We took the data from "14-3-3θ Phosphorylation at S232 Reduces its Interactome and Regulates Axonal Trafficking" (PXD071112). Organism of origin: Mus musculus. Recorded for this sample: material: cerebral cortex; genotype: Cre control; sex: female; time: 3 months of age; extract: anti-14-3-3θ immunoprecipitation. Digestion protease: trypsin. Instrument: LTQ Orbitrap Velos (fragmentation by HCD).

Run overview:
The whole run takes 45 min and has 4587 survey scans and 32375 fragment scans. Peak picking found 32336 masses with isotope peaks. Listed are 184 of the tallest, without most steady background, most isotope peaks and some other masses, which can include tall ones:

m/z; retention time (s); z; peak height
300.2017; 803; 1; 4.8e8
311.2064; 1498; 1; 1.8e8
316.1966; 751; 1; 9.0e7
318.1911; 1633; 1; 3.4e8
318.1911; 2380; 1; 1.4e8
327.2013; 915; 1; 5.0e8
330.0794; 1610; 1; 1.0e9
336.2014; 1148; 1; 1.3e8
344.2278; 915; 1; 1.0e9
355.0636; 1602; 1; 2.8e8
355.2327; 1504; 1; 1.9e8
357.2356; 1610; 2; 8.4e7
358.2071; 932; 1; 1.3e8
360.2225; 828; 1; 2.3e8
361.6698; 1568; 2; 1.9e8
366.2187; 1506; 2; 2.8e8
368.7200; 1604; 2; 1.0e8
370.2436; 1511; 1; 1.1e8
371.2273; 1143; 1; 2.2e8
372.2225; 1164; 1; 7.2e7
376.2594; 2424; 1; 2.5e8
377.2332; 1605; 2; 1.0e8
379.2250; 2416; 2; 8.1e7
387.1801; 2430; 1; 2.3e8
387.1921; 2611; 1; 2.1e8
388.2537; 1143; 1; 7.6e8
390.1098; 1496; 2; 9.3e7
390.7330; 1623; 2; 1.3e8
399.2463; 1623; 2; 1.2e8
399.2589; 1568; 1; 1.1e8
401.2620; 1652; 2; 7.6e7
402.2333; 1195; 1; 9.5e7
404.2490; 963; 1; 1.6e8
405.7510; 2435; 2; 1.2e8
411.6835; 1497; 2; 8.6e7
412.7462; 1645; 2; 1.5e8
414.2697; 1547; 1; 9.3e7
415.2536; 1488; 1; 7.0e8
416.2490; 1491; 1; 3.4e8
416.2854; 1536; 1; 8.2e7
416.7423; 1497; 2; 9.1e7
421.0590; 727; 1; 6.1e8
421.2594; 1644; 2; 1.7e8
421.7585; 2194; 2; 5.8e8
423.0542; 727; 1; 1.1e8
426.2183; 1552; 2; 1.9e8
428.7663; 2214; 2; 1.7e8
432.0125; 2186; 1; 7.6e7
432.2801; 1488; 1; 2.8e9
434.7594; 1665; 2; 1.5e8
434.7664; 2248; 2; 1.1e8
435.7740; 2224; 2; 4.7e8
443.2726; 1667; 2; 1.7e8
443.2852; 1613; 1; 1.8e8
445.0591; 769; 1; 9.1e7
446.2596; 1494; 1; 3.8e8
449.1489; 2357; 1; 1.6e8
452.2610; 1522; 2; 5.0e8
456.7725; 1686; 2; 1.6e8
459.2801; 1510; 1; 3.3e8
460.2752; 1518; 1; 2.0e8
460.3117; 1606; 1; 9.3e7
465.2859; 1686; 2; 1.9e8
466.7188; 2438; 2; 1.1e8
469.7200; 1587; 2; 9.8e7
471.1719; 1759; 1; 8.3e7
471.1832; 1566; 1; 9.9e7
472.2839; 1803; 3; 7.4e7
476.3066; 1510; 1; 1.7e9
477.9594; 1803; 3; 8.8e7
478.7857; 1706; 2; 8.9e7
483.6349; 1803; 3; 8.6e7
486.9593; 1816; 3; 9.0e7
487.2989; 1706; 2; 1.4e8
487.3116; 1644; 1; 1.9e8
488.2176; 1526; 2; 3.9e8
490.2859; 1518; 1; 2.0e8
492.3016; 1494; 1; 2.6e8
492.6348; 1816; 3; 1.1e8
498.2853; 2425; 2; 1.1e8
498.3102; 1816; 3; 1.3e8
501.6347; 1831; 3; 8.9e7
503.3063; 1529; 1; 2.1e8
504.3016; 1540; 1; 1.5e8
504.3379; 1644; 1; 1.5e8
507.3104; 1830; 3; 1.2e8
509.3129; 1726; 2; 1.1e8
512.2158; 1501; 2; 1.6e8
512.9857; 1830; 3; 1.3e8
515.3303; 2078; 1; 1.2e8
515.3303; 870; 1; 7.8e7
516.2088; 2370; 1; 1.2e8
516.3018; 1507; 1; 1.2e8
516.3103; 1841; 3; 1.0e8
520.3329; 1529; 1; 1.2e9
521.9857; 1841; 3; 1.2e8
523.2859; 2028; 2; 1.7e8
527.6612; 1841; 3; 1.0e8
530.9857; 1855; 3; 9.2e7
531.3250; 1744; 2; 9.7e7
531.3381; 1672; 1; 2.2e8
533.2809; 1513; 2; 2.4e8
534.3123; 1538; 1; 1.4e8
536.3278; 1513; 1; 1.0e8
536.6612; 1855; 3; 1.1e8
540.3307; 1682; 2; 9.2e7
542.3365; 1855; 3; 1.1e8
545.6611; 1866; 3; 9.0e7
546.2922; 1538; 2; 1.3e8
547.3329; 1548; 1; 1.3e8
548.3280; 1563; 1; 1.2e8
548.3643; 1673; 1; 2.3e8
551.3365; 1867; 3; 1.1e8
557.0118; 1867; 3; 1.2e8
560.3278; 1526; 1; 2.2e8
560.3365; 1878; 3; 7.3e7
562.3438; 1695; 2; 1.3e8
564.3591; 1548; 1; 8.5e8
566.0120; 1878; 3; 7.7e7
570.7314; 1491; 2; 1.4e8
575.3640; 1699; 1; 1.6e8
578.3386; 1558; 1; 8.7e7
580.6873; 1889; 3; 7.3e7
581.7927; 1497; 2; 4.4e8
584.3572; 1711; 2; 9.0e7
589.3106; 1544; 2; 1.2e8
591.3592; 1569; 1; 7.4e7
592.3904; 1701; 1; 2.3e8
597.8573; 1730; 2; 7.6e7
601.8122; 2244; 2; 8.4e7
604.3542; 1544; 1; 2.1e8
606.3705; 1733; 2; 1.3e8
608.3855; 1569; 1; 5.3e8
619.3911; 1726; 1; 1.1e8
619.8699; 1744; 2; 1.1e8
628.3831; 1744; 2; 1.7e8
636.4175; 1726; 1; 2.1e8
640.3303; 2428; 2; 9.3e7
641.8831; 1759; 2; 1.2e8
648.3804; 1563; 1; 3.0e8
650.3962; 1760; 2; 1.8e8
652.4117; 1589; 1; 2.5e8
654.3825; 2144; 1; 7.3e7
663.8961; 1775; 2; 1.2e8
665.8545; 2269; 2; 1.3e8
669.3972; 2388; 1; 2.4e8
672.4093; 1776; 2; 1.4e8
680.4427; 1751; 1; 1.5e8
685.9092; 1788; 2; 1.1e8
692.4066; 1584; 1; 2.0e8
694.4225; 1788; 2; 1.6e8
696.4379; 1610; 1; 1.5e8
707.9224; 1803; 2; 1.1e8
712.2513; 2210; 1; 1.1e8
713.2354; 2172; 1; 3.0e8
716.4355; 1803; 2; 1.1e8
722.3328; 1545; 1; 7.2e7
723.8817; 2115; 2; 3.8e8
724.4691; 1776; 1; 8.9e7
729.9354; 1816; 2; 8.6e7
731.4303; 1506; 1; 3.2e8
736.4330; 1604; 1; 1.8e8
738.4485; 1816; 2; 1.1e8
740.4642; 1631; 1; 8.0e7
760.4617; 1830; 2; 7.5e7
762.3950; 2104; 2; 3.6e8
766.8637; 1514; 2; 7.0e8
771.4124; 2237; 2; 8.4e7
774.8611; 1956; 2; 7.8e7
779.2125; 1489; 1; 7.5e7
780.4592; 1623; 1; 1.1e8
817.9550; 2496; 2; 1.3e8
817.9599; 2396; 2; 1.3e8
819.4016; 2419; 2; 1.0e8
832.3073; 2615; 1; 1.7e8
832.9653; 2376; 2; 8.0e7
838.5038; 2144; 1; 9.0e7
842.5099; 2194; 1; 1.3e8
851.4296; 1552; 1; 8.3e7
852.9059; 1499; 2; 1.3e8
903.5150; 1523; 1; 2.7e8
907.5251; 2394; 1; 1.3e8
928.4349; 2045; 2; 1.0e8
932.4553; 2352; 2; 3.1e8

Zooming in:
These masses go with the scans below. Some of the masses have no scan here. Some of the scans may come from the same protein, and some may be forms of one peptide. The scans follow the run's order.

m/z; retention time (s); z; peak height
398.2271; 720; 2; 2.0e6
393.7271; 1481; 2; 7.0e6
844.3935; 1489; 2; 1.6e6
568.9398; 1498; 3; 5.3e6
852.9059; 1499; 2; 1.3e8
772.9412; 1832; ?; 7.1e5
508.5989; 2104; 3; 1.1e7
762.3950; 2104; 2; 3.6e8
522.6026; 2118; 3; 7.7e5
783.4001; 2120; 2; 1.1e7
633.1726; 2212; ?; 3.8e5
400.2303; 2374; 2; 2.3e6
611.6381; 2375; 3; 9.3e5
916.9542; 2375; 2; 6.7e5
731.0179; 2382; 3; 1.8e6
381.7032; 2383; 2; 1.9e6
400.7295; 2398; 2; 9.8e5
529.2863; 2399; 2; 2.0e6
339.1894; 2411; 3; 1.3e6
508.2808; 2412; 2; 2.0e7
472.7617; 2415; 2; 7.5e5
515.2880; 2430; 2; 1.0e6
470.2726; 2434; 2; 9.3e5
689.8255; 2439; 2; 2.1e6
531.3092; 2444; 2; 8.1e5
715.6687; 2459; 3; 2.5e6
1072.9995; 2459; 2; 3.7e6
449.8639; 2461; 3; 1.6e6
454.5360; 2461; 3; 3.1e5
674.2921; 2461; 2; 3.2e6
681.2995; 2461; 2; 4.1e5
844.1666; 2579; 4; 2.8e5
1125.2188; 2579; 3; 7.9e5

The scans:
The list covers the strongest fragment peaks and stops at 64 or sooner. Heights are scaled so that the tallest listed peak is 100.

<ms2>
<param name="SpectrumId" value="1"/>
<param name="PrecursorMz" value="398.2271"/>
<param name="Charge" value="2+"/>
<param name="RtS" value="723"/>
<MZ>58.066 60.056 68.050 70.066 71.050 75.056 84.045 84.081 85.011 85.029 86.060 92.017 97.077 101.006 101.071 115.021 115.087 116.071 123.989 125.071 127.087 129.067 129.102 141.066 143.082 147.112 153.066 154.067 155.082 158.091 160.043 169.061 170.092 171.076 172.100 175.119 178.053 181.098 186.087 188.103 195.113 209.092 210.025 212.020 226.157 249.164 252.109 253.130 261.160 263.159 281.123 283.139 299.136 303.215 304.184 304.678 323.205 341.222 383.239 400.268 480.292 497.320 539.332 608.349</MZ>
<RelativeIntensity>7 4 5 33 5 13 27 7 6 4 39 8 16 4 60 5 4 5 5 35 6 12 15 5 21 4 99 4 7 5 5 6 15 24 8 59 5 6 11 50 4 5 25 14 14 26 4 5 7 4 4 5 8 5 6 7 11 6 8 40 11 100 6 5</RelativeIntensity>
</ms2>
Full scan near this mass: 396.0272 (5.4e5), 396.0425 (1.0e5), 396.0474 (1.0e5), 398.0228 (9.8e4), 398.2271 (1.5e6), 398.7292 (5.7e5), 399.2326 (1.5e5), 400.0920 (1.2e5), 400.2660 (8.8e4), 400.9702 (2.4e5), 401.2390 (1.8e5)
Fragment matches: 497.320: y4, 101.071: imm Q, 175.119: y1, 400.268: y3, 70.066: imm P, 84.045: imm Q-17, 249.164: y4^2, 171.076: b1, 143.082: a1, 323.205: internal-PKP, 480.292: y4-17, 383.239: y3-17, 299.136: b3, 304.678: y6-17^2, 84.081: imm K-17, 608.349: y6-17, 158.091: y1-17, 281.123: b3-18
Peptide call: (ac)-QGAPKPR
ID confidence: 45%
Also possible: (ac)-QGAPPKR [5%]; SGGPPPKR [5%]
Protein: Pre-mRNA-splicing factor SYF1 (Xab2, Q9DCD2), if the peptide is right

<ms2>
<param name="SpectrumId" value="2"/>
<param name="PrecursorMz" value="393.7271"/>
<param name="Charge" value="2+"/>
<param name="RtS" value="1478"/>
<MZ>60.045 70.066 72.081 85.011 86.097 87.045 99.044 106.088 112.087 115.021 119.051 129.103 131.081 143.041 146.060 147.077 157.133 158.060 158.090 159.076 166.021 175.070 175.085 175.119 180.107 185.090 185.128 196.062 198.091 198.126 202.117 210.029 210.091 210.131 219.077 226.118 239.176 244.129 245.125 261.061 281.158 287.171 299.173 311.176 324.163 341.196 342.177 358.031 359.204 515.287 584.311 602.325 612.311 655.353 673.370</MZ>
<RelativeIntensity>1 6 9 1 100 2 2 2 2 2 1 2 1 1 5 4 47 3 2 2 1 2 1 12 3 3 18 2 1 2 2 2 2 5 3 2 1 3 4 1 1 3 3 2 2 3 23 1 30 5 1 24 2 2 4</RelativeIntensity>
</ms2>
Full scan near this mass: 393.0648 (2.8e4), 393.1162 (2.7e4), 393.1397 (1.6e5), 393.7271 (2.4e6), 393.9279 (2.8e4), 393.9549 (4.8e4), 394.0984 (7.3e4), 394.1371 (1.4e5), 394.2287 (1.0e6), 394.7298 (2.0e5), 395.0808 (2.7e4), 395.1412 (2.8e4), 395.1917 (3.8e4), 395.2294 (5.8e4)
Fragment matches: 86.097: imm L/I, 157.133: a2, 359.204: y3, 602.325: y6, 342.177: y3-17, 185.128: b2, 175.119: y1, 72.081: imm V, 70.066: imm P, 515.287: y5, 185.090: internal-P(ox)A, 244.129: internal-SGV, 341.196: y3-18, 655.353: y7-18, 158.090: y1-17, 159.076: internal-AS, 226.118: internal-SGV-18, 112.087: imm R-17, 60.045: imm S, 584.311: y6-18, 131.081: internal-AS-28
Peptide call: LASGVP(ox)AR
ID confidence: 70%
Protein: a variant or close relative of Kappa light chain C_region (Q65ZC0), if the peptide is right

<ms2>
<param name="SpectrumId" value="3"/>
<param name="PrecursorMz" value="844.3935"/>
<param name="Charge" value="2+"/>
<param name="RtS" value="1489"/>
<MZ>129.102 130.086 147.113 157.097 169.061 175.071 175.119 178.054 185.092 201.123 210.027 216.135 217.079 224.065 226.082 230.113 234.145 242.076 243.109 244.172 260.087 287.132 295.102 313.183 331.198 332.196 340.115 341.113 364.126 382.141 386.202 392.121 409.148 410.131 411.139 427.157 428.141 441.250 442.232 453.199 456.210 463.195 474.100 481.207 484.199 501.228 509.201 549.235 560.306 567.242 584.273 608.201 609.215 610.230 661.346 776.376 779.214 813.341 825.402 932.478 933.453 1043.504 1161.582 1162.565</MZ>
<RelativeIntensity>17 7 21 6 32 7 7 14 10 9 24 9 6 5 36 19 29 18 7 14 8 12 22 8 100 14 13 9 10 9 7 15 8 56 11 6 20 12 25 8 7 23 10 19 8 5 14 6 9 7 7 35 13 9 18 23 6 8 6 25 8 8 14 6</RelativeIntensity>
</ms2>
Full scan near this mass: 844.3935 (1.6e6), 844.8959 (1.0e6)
Fragment matches: 331.198: y3, 410.131: b5-18, 226.082: b3-18, 169.061: b2-18, 234.145: y2, 932.478: y9, 442.232: y4-17, 776.376: y7, 147.113: y1, 428.141: b5, 230.113: internal-TQ, 661.346: y6, 242.076: internal-GN(-nh3)S, 129.102: y1-18, 509.201: b6-18, 1161.582: y11, 441.250: y4-18, 185.092: internal-PS, 560.306: y5, 216.135: y2-18, 201.123: internal-VT, 341.113: b4, 813.341: b9, 313.183: y3-18, 1043.504: y10-17, 130.086: y1-17, 386.202: internal-VTQG, 157.097: internal-GV
Peptide call: ADGN(-nh3)SVTQGVDTTQPSK
ID confidence: 70%

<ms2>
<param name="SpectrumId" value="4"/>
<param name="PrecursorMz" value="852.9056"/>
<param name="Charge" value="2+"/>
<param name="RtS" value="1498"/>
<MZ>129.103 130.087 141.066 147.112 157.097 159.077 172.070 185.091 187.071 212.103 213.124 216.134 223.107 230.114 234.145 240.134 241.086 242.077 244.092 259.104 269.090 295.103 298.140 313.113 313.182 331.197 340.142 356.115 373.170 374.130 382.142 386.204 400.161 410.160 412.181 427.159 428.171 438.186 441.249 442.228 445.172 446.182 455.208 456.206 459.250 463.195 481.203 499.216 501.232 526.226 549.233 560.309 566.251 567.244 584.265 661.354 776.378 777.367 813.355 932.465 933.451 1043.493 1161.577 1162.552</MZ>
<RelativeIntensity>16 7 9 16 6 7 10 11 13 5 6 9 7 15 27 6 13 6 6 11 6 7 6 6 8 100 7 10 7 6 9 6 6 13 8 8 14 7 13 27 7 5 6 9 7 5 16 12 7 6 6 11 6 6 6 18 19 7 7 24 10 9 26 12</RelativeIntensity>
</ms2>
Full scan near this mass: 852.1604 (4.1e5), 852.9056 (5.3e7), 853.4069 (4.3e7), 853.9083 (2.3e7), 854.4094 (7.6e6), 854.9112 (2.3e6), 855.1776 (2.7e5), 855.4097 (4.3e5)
Fragment matches: 331.197: y3, 234.145: y2, 442.228: y4-17, 1161.577: y11, 932.465: y9, 776.378: y7, 661.354: y6, 147.112: y1, 129.103: y1-18, 230.114: internal-TQ, 187.071: b2, 441.249: y4-18, 185.091: internal-PS, 259.104: internal-GNS, 560.309: y5, 172.070: internal-GN, 216.134: y2-18, 1043.493: y10-17, 313.182: y3-18, 427.159: b5-18, 445.172: b5, 373.170: internal-GVDT, 130.087: y1-17, 459.250: y4, 159.077: a2, 386.204: internal-VTQG, 244.092: b3, 526.226: b6-18, 157.097: internal-GV, 374.130: internal-DGNS, 212.103: internal-TQ-18
Peptide call: ADGNSVTQGVDTTQPSK
ID confidence: 99%

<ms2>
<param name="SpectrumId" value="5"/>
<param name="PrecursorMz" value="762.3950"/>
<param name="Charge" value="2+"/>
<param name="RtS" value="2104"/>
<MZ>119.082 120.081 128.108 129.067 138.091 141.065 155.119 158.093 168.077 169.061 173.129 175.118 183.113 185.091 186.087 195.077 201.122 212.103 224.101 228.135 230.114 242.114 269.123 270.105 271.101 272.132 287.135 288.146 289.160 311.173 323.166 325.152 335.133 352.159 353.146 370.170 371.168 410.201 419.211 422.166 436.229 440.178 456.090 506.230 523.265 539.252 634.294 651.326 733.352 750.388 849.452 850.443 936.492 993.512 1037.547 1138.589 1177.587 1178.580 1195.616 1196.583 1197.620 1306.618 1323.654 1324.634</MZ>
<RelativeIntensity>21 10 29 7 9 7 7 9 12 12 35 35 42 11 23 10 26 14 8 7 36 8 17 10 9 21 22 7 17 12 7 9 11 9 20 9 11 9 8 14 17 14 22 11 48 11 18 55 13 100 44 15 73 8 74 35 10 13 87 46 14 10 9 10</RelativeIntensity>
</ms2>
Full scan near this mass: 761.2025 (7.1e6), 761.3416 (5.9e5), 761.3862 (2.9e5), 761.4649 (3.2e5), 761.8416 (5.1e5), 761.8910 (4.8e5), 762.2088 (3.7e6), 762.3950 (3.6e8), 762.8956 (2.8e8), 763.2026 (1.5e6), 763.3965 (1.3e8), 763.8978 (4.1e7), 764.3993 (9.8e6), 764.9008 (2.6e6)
Fragment matches: 750.388: y6, 1195.616: y11, 1037.547: y9, 936.492: y8, 651.326: y5, 523.265: y4, 849.452: y7, 183.113: b2-18, 230.114: internal-TQ, 175.118: y1, 173.129: a2, 1138.589: y10, 201.122: b2, 186.087: internal-QG, 287.135: internal-TQG, 272.132: y2-17, 634.294: y5-17, 436.229: y3, 289.160: y2, 269.123: internal-TQG-18, 212.103: internal-TQ-18, 733.352: y6-17, 1178.580: y11-17, 311.173: b3-18, 506.230: y4-17, 1306.618: y12-17, 120.081: imm F, 1177.587: y11-18, 1323.654: y12, 158.093: y1-17, 419.211: y3-17, 228.135: internal-VQ
Peptide call: VTQGTTSVVQSFNR
ID confidence: 99%

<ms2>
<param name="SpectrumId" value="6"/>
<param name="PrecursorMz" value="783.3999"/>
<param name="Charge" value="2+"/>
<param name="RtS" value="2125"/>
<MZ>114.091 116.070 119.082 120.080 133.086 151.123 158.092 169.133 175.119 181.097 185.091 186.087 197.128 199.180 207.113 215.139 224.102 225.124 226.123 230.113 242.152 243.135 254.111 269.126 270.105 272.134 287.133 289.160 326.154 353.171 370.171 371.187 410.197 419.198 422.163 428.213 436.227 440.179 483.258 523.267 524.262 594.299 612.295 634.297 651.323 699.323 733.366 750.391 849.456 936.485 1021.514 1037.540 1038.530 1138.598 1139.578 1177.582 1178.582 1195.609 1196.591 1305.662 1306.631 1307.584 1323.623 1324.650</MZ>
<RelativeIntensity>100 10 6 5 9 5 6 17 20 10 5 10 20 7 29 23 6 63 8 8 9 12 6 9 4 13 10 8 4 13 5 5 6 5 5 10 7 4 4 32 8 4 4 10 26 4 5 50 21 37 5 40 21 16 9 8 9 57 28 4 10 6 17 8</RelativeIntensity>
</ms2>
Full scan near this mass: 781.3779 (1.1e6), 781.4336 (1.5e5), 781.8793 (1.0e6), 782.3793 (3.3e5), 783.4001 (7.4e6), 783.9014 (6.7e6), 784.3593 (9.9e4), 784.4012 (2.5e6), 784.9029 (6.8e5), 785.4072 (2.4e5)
Relative to scan 5, the neutral mass is about 42.01 Da heavier. Shared peaks include scan 5's y4, y5, y6, y7, y8, y9, y10 and y11. Moved by the same mass: that scan's b2 to 243.135.
Fragment matches: 114.091: a1, 225.124: b2-18, 1195.609: y11, 750.391: y6, 1037.540: y9, 936.485: y8, 523.267: y4, 651.323: y5, 215.139: a2, 849.456: y7, 175.119: y1, 1138.598: y10, 272.134: y2-17, 243.135: b2, 1306.631: y12-17, 287.133: internal-TQG, 428.213: b4, 186.087: internal-QG, 634.297: y5-17, 269.126: internal-TQG-18, 1178.582: y11-17, 289.160: y2, 1177.582: y11-18, 230.113: internal-TQ, 436.227: y3, 410.197: b4-18, 158.092: y1-17, 371.187: b3, 120.080: imm F, 419.198: y3-17, 733.366: y6-17, 699.323: b7-18, 1305.662: y12-18, 612.295: b6-18
Peptide call: (ac)-VTQGTTSVVQSFNR
ID confidence: 90%

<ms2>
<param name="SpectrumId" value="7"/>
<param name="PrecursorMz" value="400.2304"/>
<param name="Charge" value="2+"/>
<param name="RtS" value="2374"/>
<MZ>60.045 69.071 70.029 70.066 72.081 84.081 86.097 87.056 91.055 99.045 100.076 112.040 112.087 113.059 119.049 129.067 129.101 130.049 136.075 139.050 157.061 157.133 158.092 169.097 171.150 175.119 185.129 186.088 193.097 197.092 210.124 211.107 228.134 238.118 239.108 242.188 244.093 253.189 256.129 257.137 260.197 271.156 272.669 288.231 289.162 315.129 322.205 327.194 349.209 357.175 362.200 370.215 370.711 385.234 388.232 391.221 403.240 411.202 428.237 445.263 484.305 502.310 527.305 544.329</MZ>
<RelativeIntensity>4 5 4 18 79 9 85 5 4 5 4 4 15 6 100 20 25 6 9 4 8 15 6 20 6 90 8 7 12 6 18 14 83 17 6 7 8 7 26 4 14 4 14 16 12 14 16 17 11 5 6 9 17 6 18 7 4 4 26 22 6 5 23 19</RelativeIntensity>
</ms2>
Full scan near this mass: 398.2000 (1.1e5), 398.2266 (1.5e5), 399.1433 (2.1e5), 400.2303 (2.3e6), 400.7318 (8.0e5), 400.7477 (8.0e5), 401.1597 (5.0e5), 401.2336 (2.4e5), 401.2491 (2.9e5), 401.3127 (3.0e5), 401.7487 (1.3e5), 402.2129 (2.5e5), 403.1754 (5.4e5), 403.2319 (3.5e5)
Fragment matches: 175.119: y1, 228.134: a2, 72.081: imm V, 256.129: b2, 428.237: y4-17, 527.305: y5-17, 445.263: y4, 129.067: a1, 544.329: y5, 238.118: b2-18, 322.205: y6^2, 112.087: imm R-17, 272.669: y5^2, 157.061: b1, 391.221: prec-18^2, 158.092: y1-17, 87.056: imm N
Peptide call: (ac)-NVVGGRR
ID confidence: 90%
Protein: 14-3-3 protein theta (Ywhaq, P68254)

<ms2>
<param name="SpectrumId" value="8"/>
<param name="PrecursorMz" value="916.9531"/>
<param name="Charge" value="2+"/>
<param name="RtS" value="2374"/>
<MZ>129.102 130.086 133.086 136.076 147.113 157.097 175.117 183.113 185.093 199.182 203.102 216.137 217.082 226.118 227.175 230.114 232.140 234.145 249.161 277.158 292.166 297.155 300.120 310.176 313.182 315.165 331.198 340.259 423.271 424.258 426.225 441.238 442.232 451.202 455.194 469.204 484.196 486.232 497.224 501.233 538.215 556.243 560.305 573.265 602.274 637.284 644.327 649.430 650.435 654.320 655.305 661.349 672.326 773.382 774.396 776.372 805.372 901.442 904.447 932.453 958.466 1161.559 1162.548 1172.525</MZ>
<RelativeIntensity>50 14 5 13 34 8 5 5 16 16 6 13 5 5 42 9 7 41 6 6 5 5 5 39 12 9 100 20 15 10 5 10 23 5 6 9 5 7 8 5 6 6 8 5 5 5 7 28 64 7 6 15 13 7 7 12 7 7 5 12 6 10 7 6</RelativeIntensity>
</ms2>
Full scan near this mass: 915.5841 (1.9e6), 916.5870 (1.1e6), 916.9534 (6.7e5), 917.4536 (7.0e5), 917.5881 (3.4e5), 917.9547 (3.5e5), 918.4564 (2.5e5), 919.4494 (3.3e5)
Compared with scan 4, this peptide measures about 128.09 Da heavier. The peaks in common include scan 4's y1, y2, y3, y5, y6, y7, y9 and y11. Shifted by that mass: scan 4's b2 to 315.165 (b3 here), b5 to 573.265 (b6 here).
Fragment matches: 331.198: y3, 129.102: y1-18, 234.145: y2, 147.113: y1, 442.232: y4-17, 185.093: internal-PS, 661.349: y6, 130.086: y1-17, 216.137: y2-18, 672.326: b7, 932.453: y9, 776.372: y7, 313.182: y3-18, 441.238: y4-18, 1161.559: y11, 230.114: internal-TQ, 315.165: b3, 469.204: b5-17, 157.097: internal-GV, 560.305: y5, 654.320: b7-18, 773.382: b8, 644.327: y6-17, 901.442: b9, 486.232: b5, 556.243: b6-17, 655.305: b7-17, 203.102: internal-TT, 958.466: b10, 183.113: b2-17, 226.118: internal-QP, 297.155: b3-18, 573.265: b6, 217.082: internal-DT
Peptide call: KADGNSVTQGVDTTQPSK
ID confidence: 99%

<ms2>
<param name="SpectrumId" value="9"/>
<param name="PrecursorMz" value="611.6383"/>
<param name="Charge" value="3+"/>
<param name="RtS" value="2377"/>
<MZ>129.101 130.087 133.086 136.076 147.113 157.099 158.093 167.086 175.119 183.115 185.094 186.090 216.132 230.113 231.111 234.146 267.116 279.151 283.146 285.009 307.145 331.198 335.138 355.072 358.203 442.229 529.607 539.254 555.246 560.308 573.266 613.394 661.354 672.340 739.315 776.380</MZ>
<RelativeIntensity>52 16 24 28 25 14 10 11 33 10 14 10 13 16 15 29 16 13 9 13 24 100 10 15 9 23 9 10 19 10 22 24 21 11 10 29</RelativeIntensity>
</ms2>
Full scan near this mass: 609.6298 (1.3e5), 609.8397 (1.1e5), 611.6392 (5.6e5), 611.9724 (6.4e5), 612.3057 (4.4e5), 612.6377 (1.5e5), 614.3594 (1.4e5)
The same neutral mass as scan 8, at another charge and at about the same time. Shared peaks include that scan's b6, b7, y1, y2, y3, y5, y6 and y7.
Fragment matches: 331.198: y3, 129.101: y1-18, 776.380: y7, 234.146: y2, 147.113: y1, 442.229: y4-17, 573.266: b6, 661.354: y6, 230.113: internal-TQ, 130.087: y1-17, 157.099: y3-18^2, 185.094: internal-PS, 216.132: y2-18, 672.340: b7, 186.090: internal-QG, 158.093: internal-QG-28, 183.115: b2-17, 560.308: y5
Peptide call: KADGNSVTQGVDTTQPSK
ID confidence: 90%

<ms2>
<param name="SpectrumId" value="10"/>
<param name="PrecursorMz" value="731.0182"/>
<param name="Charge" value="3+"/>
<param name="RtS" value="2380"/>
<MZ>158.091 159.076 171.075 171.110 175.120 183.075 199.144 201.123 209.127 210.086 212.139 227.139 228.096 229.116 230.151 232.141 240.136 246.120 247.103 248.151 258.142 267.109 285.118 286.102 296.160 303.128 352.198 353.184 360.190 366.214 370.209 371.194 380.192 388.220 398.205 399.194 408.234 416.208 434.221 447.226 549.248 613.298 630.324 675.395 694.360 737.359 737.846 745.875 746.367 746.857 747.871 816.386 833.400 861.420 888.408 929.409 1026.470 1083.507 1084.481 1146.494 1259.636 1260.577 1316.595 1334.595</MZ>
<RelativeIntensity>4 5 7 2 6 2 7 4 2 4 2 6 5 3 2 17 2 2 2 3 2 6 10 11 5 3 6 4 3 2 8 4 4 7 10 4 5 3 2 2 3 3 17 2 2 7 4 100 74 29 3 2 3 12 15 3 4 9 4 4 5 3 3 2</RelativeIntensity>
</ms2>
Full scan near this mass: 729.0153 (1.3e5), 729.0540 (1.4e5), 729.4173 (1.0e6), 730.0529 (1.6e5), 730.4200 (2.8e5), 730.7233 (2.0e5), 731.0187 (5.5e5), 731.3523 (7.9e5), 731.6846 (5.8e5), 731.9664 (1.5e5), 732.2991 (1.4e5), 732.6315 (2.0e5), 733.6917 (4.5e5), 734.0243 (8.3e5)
Fragment matches: 745.875: y15^2, 630.324: y6, 232.141: y2, 888.408: y18^2, 286.102: internal-P(ox)GD, 285.118: b4-18, 398.205: b5-18, 1083.507: y11, 737.359: y15-17^2, 199.144: internal-LP(ox)-28, 388.220: a5, 171.075: internal-P(ox)G, 227.139: internal-LP(ox), 175.120: y1, 228.096: b3-18, 159.076: b2, 408.234: internal-PGPR, 371.194: internal-SGLP(ox), 380.192: y7^2, 1026.470: y10, 158.091: y1-17, 303.128: b4, 416.208: b5, 613.298: y6-17, 816.386: y8
Peptide call: GTSGLP(ox)GDPGPRGPP(ox)GEP(ox)GVEGR
ID confidence: 70%
Protein: Complement C1q subcomponent subunit C (C1qc, Q02105), if the peptide is right

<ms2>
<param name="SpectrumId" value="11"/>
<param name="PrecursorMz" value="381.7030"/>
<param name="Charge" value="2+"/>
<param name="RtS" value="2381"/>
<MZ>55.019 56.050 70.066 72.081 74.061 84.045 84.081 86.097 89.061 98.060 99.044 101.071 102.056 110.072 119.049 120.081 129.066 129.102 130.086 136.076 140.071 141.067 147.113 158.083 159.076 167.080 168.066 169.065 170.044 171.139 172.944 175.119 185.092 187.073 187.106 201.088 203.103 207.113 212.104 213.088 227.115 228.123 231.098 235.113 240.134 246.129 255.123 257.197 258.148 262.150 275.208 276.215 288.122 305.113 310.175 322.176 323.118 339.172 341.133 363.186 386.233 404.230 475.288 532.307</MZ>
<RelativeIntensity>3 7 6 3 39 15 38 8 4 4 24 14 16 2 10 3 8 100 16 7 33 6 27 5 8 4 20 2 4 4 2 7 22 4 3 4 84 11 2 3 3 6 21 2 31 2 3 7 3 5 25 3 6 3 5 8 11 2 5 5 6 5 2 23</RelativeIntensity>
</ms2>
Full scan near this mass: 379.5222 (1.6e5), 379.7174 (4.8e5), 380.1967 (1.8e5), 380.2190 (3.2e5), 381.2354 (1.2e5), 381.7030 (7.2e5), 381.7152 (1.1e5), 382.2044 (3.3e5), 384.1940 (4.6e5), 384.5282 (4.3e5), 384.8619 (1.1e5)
Fragment matches: 129.102: y1-18, 203.103: a2, 74.061: a1, 84.081: imm K-17, 147.113: y1, 275.208: y2, 532.307: y5, 231.098: b2, 102.056: imm E, 130.086: y1-17, 84.045: imm E-18, 322.176: y6-18^2, 257.197: y2-18, 288.122: b3, 213.088: b2-18, 258.148: y5-17^2, 475.288: y4
Peptide call: TEGAEKK
ID confidence: 85%
Protein: 14-3-3 protein zeta/delta (Ywhaz, P63101)

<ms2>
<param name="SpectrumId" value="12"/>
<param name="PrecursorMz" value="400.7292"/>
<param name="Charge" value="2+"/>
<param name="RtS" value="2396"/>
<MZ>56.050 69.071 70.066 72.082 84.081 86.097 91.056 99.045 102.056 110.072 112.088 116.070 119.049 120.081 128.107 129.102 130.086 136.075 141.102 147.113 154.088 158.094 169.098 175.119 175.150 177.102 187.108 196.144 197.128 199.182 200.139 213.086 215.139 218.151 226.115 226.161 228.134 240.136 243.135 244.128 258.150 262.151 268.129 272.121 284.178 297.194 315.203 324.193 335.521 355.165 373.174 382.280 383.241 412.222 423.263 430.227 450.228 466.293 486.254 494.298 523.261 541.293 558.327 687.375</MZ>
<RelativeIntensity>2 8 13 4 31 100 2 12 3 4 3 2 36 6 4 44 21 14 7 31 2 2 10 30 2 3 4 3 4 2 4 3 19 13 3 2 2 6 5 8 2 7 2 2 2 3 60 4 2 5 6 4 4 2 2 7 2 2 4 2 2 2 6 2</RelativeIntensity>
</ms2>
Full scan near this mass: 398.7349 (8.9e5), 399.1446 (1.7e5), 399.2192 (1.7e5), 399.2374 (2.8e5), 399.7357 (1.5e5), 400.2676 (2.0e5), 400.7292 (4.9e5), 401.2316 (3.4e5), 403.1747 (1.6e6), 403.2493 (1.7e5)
Fragment matches: 86.097: imm L/I, 315.203: y3, 129.102: y1-18, 147.113: y1, 84.081: imm K-17, 130.086: y1-17, 215.139: a2, 218.151: y2, 70.066: imm P, 169.098: internal-PA, 244.128: internal-KD, 141.102: internal-PA-28, 430.227: y4, 558.327: y5, 243.135: b2, 128.107: a1, 486.254: b4, 200.139: y2-18, 213.086: internal-DP, 297.194: y3-18, 541.293: y5-17, 412.222: y4-18
Peptide call: (ac)-ISKDPAK
ID confidence: 99%
Protein: UDENN domain-containing protein (Dennd2c, Q8C8V8)

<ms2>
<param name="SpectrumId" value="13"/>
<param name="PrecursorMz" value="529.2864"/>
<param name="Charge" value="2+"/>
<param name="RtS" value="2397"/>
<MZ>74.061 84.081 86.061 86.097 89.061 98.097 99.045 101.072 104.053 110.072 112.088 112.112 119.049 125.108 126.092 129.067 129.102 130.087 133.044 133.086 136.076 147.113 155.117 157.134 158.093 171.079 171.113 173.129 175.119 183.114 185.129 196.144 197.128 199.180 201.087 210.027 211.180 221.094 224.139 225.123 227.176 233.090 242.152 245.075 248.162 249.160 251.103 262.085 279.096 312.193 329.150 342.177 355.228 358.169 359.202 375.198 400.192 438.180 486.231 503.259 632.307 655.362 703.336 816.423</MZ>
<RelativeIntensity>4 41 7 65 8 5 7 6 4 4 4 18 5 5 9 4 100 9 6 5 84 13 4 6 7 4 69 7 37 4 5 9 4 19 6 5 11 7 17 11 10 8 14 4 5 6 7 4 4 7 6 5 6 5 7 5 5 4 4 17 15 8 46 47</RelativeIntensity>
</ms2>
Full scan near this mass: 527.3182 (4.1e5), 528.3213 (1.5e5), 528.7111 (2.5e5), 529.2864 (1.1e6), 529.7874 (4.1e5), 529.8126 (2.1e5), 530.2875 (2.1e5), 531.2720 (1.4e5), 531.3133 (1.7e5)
Fragment matches: 86.097: imm L/I, 816.423: y7, 703.336: y6, 84.081: imm K-17, 175.119: y1, 503.259: y4, 224.139: b2-18, 632.307: y5, 242.152: b2, 225.123: b2-17, 158.093: y1-17, 86.061: a1, 355.228: b3, 101.072: imm Q, 375.198: y3, 358.169: y3-17, 112.088: imm R-17, 486.231: y4-17
Peptide call: (ac)-AKLAEQAER
ID confidence: 85%
Protein: 14-3-3 protein theta (Ywhaq, P68254) (or a close relative)

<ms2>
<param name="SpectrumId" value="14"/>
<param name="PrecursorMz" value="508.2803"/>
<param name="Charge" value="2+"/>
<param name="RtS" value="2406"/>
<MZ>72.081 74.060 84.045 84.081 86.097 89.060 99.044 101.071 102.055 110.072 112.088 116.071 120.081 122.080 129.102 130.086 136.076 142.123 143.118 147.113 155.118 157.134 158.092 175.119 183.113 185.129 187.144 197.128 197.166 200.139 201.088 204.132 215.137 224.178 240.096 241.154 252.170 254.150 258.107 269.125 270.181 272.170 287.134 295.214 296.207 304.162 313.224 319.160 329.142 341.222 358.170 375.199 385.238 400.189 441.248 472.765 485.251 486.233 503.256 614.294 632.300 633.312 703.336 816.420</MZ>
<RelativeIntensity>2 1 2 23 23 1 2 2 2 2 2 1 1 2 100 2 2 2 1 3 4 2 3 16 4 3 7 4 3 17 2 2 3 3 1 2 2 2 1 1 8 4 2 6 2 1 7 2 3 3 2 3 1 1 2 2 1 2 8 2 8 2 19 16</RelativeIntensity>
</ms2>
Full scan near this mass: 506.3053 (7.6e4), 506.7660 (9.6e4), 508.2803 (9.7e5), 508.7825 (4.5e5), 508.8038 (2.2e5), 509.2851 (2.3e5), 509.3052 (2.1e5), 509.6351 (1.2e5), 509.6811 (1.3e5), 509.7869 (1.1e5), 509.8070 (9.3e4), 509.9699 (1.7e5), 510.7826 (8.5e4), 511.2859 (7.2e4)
Against scan 13, the neutral mass is about 42.01 Da lighter. The peaks in common include scan 13's y1, y3, y4, y5, y6 and y7. Shifted by that mass: scan 13's b2 to 200.139, b3 to 313.224.
Fragment matches: 84.081: imm K-17, 86.097: imm L/I, 703.336: y6, 200.139: b2, 816.420: y7, 175.119: y1, 503.256: y4, 632.300: y5, 313.224: b3, 295.214: b3-18, 183.113: b2-17, 158.092: y1-17, 375.199: y3, 486.233: y4-17, 358.170: y3-17, 101.071: imm Q, 112.088: imm R-17, 472.765: y8^2, 102.055: imm E, 84.045: imm E-18, 614.294: y5-18, 287.134: y2-17, 304.162: y2, 485.251: y4-18
Peptide call: AKLAEQAER
ID confidence: 99%
Protein: 14-3-3 protein theta (Ywhaq, P68254) (or a close relative)

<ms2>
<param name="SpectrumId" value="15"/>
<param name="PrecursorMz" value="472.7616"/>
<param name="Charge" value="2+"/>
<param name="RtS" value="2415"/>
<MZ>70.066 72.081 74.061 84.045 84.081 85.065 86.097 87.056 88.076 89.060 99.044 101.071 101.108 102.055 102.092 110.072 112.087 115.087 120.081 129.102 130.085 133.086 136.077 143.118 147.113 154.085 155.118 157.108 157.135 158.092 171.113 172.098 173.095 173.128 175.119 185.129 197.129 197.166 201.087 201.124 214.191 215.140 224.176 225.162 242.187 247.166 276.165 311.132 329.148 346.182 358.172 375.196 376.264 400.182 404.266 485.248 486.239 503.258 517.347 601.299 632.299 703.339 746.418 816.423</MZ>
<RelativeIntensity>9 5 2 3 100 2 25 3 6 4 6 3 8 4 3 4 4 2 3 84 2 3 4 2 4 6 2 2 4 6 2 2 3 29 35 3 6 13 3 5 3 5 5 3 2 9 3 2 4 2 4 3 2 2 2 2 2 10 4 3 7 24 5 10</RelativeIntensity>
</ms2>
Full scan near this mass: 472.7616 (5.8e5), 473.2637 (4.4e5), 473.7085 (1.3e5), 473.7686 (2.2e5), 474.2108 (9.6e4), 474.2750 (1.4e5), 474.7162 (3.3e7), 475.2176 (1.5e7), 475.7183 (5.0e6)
Relative to scan 14, the neutral mass is about 71.04 Da lighter. The peaks in common include that scan's y1, y3, y4, y5, y6 and y7. Shifted by that mass: that scan's b3 to 242.187 (b2 here).
Fragment matches: 84.081: imm K-17, 175.119: y1, 86.097: imm L/I, 703.339: y6, 816.423: y7, 503.258: y4, 101.108: a1, 632.299: y5, 158.092: y1-17, 224.176: b2-18, 102.055: imm E, 329.148: internal-AEQ, 112.087: imm R-17, 358.172: y3-17, 225.162: b2-17, 101.071: imm Q, 84.045: imm E-18, 214.191: a2, 375.196: y3, 242.187: b2, 485.248: y4-18, 157.108: y1-18, 400.182: internal-AEQA
Peptide call: KLAEQAER
ID confidence: 99%
Protein: 14-3-3 protein theta (Ywhaq, P68254) (or a close relative)

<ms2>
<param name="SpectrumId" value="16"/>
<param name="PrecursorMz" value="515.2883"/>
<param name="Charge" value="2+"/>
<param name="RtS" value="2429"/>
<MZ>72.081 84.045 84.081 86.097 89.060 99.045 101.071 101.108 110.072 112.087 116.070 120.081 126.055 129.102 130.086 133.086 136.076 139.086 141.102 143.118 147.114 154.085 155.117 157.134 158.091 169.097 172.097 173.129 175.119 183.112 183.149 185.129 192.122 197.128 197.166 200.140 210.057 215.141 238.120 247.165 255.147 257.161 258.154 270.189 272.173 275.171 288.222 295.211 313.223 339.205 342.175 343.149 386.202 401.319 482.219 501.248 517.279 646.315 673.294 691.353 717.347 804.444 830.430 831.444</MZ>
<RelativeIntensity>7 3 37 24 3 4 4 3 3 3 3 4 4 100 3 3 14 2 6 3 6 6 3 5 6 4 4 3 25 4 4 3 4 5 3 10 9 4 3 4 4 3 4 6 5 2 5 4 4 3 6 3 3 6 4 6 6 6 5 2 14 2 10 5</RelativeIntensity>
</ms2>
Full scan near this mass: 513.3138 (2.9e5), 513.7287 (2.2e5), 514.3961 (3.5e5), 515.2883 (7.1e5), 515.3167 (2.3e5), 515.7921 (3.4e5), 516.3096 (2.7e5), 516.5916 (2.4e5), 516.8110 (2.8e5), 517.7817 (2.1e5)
Compared with scan 14, this peptide measures about 14.02 Da heavier. Shared peaks include scan 14's b2, b3 and y1. Shifted by that mass: scan 14's y4 to 517.279, y5 to 646.315, y6 to 717.347, y7 to 830.430.
Fragment matches: 84.081: imm K-17, 175.119: y1, 86.097: imm L/I, 717.347: y6, 200.140: b2, 830.430: y7, 646.315: y5, 158.091: y1-17, 517.279: y4, 295.211: b3-18, 183.112: b2-17, 101.071: imm Q, 313.223: b3, 84.045: imm E-18, 112.087: imm R-17, 101.108: imm K
Peptide call: AKLAEQAE(me)R
ID confidence: 80%
Also possible: AKLAE(me)QAER [10%]
Protein: 14-3-3 protein theta (Ywhaq, P68254) (or a close relative)

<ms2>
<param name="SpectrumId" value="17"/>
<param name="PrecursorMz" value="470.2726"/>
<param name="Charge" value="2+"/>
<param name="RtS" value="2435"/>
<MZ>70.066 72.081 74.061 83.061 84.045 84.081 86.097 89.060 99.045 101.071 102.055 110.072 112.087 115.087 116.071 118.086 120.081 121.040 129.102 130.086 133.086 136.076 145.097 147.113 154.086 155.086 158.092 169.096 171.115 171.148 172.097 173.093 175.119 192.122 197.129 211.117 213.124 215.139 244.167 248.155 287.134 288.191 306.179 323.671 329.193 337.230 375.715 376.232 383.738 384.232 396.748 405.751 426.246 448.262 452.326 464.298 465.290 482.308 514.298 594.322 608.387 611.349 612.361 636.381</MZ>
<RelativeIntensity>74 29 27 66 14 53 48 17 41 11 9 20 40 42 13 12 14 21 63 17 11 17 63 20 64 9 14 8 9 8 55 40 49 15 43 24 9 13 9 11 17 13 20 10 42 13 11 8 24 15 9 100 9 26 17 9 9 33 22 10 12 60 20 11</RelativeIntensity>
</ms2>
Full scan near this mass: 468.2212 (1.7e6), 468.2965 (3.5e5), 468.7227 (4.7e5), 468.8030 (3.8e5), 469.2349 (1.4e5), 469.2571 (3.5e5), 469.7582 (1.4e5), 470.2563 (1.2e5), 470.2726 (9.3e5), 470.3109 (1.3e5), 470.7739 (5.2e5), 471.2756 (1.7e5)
Fragment matches: 70.066: imm P, 145.097: a2, 611.349: y5, 86.097: imm L/I, 329.193: b3, 112.087: imm R-17, 173.093: b2, 74.061: a1, 514.298: y4, 306.179: y5^2, 287.134: y2-17, 384.232: y6^2, 84.045: imm E-18, 608.387: a6, 636.381: b6, 375.715: y6-17^2, 594.322: y5-17, 464.298: internal-RPPL, 102.055: imm E, 396.748: b7^2, 426.246: b4
Peptide call: TARPPLRE
ID confidence: 95%

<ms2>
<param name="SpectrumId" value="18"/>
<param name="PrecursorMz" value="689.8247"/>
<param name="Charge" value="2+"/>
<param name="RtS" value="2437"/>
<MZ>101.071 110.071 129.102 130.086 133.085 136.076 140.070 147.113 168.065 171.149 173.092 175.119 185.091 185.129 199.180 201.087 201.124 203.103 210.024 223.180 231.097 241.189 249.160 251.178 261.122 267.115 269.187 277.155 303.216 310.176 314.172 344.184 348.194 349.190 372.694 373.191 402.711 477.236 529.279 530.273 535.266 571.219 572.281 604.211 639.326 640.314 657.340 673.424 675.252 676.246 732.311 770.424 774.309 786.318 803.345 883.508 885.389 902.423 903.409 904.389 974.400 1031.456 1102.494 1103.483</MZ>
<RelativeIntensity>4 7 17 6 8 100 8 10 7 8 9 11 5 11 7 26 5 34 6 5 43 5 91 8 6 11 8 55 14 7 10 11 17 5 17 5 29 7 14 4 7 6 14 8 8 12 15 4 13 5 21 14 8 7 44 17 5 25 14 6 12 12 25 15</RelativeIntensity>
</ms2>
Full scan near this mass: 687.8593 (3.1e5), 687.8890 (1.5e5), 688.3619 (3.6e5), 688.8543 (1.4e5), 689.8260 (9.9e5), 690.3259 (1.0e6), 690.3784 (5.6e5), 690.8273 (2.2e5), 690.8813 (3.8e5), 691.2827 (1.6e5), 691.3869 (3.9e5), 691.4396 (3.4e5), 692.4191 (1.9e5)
Fragment matches: 136.076: imm Y, 249.160: a2, 277.155: b2, 803.345: y7, 201.087: internal-AE, 1102.494: y10, 902.423: y8, 732.311: y6, 129.102: y1-18, 348.194: b3, 303.216: y2, 572.281: y5, 1031.456: y9, 185.129: internal-LA, 147.113: y1, 314.172: internal-LAE, 173.092: internal-AE-28, 786.318: y7-17, 477.236: b4, 130.086: y1-17, 885.389: y8-17
Peptide call: YLAEVAC(cam)GDD(-h2o)RK
ID confidence: 45%
Also possible: YLAEVAC(cam)GD(-h2o)DRK [45%]
Protein: 14-3-3 protein theta (Ywhaq, P68254)

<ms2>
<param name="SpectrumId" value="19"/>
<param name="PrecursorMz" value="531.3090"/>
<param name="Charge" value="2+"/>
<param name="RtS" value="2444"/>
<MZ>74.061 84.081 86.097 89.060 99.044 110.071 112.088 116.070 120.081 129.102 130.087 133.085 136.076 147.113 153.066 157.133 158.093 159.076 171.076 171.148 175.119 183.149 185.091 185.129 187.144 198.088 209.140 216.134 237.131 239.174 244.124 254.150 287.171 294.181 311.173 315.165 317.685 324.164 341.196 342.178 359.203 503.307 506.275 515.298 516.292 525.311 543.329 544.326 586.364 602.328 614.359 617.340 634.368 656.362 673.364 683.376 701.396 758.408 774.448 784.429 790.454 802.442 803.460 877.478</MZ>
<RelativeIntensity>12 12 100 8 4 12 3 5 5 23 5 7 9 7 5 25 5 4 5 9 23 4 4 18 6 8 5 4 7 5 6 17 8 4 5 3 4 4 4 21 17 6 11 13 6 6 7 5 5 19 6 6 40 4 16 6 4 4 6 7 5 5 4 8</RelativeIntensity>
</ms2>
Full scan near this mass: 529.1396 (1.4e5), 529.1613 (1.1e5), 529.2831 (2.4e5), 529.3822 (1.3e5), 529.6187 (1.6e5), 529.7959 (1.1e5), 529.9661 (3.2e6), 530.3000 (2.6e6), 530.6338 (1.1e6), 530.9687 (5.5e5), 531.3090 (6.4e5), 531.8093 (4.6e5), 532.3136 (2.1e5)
Fragment matches: 86.097: imm L/I, 634.368: y5, 157.133: a2, 129.102: y1-18, 185.129: b2, 254.150: b3-18, 84.081: imm K-17, 877.478: y8, 147.113: y1, 525.311: b6, 617.340: y5-17, 120.081: imm F, 790.454: y7, 311.173: b4-18, 130.087: y1-17, 294.181: y2, 317.685: y5^2, 315.165: internal-ASGV, 112.088: imm R-17
Peptide call: LASGVPSRFK
ID confidence: 99%

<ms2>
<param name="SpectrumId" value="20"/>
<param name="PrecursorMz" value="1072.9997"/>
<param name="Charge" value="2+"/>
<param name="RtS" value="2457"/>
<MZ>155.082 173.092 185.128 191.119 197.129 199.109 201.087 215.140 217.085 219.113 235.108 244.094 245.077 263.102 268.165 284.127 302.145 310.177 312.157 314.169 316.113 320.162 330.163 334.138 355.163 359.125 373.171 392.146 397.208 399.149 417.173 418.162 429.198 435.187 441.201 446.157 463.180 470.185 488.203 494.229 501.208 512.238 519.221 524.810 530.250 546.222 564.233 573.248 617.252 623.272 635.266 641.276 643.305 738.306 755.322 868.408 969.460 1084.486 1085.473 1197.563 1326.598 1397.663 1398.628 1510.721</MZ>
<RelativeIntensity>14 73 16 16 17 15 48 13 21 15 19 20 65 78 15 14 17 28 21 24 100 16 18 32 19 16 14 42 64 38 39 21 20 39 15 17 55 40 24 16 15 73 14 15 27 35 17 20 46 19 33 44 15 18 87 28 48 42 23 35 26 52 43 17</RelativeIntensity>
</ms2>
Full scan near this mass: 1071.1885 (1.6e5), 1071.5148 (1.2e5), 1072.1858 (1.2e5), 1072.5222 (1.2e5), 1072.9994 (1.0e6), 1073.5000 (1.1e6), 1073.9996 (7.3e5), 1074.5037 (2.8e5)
Fragment matches: 316.113: internal-DEA, 755.322: y6, 263.102: internal-FD, 512.238: y4, 173.092: b2, 245.077: internal-DE, 397.208: y3, 463.180: internal-AFDE, 1397.663: y12, 969.460: y8, 201.087: internal-EA, 617.252: b6-18, 641.276: y5, 392.146: internal-FDE, 1084.486: y9, 417.173: b4-18, 435.187: b4, 1197.563: y10, 546.222: b5-18, 635.266: b6, 334.138: internal-AFD, 868.408: y7, 310.177: y2, 1326.598: y11, 314.169: internal-EAI, 429.198: internal-DEAI, 244.094: internal-NE, 235.108: internal-FD-28, 623.272: y5-18, 738.306: y6-17, 1510.721: y13, 564.233: b5, 197.129: internal-TL-18, 302.145: b3-18, 191.119: internal-AF-28, 320.162: b3, 185.128: internal-AI, 494.229: y4-18, 219.113: internal-AF, 155.082: b2-18, 215.140: internal-TL
Peptide call: TAFDEAIAELDTLNEDSYK
ID confidence: 99%
Protein: 14-3-3 protein theta (Ywhaq, P68254)

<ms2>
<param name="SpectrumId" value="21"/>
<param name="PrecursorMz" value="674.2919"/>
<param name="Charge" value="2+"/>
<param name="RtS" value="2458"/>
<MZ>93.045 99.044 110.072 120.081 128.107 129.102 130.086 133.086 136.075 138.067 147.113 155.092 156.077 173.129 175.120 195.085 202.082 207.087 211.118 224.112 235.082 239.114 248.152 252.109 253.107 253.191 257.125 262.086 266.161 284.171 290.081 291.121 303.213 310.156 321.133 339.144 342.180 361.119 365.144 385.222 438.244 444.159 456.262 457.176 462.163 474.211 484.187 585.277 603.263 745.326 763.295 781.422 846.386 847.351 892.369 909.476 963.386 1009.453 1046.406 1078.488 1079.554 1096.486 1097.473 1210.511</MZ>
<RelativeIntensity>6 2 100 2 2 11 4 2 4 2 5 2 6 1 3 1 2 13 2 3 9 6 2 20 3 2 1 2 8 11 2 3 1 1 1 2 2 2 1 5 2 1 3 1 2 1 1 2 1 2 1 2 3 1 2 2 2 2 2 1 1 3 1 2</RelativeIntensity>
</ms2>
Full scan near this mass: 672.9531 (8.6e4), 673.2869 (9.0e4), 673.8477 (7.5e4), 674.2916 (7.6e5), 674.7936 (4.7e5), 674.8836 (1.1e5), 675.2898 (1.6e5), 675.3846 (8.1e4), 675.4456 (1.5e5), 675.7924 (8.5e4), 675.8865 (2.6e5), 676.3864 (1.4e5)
Fragment matches: 110.072: imm H, 252.109: b2, 284.171: y2, 129.102: y1-18, 235.082: b2-17, 266.161: y2-18, 239.114: internal-TH, 385.222: y3, 147.113: y1, 136.075: imm Y, 130.086: y1-17, 456.262: y4, 224.112: a2, 846.386: y7, 1096.486: y9, 339.144: b3, 745.326: y6, 290.081: internal-C(cam)E, 262.086: internal-TC(cam), 438.244: y4-18, 361.119: internal-C(cam)EA, 1046.406: b9-18, 963.386: b8, 1210.511: y10, 1009.453: y8, 202.082: internal-NS, 763.295: b6, 484.187: b4-18, 1078.488: y9-18, 321.133: b3-18, 603.263: b5
Peptide call: HNSYTC(cam)EATHK
ID confidence: 99%
Protein: Kappa light chain C_region (Q65ZC0)

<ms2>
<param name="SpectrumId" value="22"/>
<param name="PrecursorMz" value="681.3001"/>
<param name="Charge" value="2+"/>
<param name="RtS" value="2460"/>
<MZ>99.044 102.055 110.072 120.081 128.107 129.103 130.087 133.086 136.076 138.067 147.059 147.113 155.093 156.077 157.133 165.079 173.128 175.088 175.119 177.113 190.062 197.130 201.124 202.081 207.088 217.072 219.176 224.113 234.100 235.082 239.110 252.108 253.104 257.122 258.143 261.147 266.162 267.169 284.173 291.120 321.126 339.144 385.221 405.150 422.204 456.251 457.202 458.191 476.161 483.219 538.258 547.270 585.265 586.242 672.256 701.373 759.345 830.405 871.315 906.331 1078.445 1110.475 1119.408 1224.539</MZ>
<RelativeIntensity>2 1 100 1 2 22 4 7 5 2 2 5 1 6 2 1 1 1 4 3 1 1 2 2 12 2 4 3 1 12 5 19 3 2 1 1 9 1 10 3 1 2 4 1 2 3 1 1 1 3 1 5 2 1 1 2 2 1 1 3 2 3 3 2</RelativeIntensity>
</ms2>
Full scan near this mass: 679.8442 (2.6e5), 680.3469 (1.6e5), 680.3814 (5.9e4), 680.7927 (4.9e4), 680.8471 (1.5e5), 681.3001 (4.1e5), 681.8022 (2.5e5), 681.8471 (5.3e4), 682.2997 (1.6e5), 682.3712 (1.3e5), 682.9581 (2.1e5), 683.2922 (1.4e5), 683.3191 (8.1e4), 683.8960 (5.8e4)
Compared with scan 21, the neutral mass is about 14.02 Da heavier. The peaks in common include that scan's b2, b3, y1, y2, y3 and y4. Moved by the same mass: scan 21's y6 to 759.345, y10 to 1224.539.
Fragment matches: 110.072: imm H, 129.103: y1-18, 252.108: b2, 235.082: b2-17, 284.173: y2, 266.162: y2-18, 147.113: y1, 136.076: imm Y, 130.087: y1-17, 385.221: y3, 456.251: y4, 224.113: a2, 906.331: b7, 1110.475: y9, 759.345: y6, 202.081: internal-NS, 339.144: b3, 1078.445: b9, 1224.539: y10, 234.100: b2-18, 321.126: b3-18
Peptide call: HNSYTC(cam)E(me)ATHK
ID confidence: 90%
Protein: Kappa light chain C_region (Q65ZC0)

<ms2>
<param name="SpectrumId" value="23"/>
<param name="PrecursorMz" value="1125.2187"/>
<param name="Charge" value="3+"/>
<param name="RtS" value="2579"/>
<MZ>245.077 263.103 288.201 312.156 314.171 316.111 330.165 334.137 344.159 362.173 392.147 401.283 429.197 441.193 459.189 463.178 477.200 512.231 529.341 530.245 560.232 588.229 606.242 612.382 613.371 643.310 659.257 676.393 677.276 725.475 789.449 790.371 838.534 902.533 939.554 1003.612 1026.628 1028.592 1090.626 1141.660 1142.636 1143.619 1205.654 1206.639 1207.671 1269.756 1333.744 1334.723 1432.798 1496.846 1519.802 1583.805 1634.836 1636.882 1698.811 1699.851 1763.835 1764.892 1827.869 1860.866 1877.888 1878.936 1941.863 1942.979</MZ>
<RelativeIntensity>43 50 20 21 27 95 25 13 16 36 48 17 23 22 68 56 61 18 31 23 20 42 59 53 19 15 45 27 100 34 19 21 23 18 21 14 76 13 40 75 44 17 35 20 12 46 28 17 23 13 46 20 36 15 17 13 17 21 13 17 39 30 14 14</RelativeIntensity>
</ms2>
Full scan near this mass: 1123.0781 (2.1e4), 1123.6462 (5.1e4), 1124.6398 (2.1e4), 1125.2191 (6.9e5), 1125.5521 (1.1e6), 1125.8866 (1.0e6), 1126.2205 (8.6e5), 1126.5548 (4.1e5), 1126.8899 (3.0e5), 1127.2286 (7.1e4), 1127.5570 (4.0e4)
Fragment matches: 677.276: b6, 316.111: internal-DEA, 1026.628: y9-64, 1141.660: y10-64, 459.189: b4-18, 477.200: b4, 606.242: b5, 463.178: internal-AFDE, 612.382: y5-64, 392.147: internal-FDE, 1269.756: y11-64, 659.257: b6-18, 588.229: b5-18, 1090.626: y9, 362.173: b3, 1205.654: y10, 529.341: y4, 1333.744: y11, 676.393: y5, 314.171: internal-EAI, 330.165: internal-LDT, 429.197: internal-DEAI, 790.371: b7, 312.156: internal-LDT-18, 288.201: y2, 789.449: y6, 902.533: y7, 401.283: y3, 344.159: b3-18, 1003.612: y8, 334.137: internal-AFD
Peptide call: (ac)-TAFDEAIAELDTLNEDSYKDSTLIM(ox)QLLR
ID confidence: 90%
Protein: 14-3-3 protein theta (Ywhaq, P68254)

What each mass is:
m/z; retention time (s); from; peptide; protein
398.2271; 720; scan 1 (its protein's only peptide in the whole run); (ac)-QGAPKPR (only a guess); Xab2, if the peptide is right (rests on one peptide)
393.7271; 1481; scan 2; LASGVP(ox)AR (uncertain); a variant or close relative of Kappa light chain C_region (Q65ZC0), if the peptide is right
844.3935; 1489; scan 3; ADGN(-nh3)SVTQGVDTTQPSK (uncertain); -
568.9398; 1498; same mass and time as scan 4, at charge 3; ADGNSVTQGVDTTQPSK; -
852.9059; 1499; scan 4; ADGNSVTQGVDTTQPSK; -
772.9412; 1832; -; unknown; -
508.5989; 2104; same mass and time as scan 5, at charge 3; VTQGTTSVVQSFNR; -
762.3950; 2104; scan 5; VTQGTTSVVQSFNR; -
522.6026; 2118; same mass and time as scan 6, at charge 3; (ac)-VTQGTTSVVQSFNR; -
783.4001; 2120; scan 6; (ac)-VTQGTTSVVQSFNR; -
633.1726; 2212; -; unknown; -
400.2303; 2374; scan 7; (ac)-NVVGGRR; Ywhaq
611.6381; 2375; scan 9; KADGNSVTQGVDTTQPSK; -
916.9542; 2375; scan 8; KADGNSVTQGVDTTQPSK; -
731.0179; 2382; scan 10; GTSGLP(ox)GDPGPRGPP(ox)GEP(ox)GVEGR (uncertain); C1qc, if the peptide is right
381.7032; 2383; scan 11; TEGAEKK; Ywhaz
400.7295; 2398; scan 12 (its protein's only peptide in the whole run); (ac)-ISKDPAK; Dennd2c (rests on one peptide)
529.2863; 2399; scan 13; (ac)-AKLAEQAER; Ywhaq (or a close relative)
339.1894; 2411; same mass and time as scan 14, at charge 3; AKLAEQAER; Ywhaq (or a close relative)
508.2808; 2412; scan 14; AKLAEQAER; Ywhaq (or a close relative)
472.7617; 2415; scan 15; KLAEQAER; Ywhaq (or a close relative)
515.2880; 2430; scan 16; AKLAEQAE(me)R (site uncertain); Ywhaq (or a close relative)
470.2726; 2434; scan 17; TARPPLRE; -
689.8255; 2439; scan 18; YLAEVAC(cam)GDD(-h2o)RK (site uncertain); Ywhaq
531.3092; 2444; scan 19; LASGVPSRFK; -
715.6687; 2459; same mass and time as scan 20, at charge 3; TAFDEAIAELDTLNEDSYK; Ywhaq
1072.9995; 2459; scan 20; TAFDEAIAELDTLNEDSYK; Ywhaq
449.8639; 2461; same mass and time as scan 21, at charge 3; HNSYTC(cam)EATHK; Kappa light chain C_region (Q65ZC0)
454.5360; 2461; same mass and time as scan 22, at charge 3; HNSYTC(cam)E(me)ATHK; Kappa light chain C_region (Q65ZC0)
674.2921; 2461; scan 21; HNSYTC(cam)EATHK; Kappa light chain C_region (Q65ZC0)
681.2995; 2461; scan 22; HNSYTC(cam)E(me)ATHK; Kappa light chain C_region (Q65ZC0)
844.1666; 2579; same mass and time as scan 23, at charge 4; (ac)-TAFDEAIAELDTLNEDSYKDSTLIM(ox)QLLR; Ywhaq
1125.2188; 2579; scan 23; (ac)-TAFDEAIAELDTLNEDSYKDSTLIM(ox)QLLR; Ywhaq

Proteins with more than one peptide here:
- Scans 7, 13, 14, 15, 16, 18, 20 and 23: 6 peptides of 14-3-3 protein theta (Ywhaq, P68254). These scans cover residues 10-18, 50-56, 128-139 and 194-222 of its 245 residues. 2 of the peptides could also come from a close relative.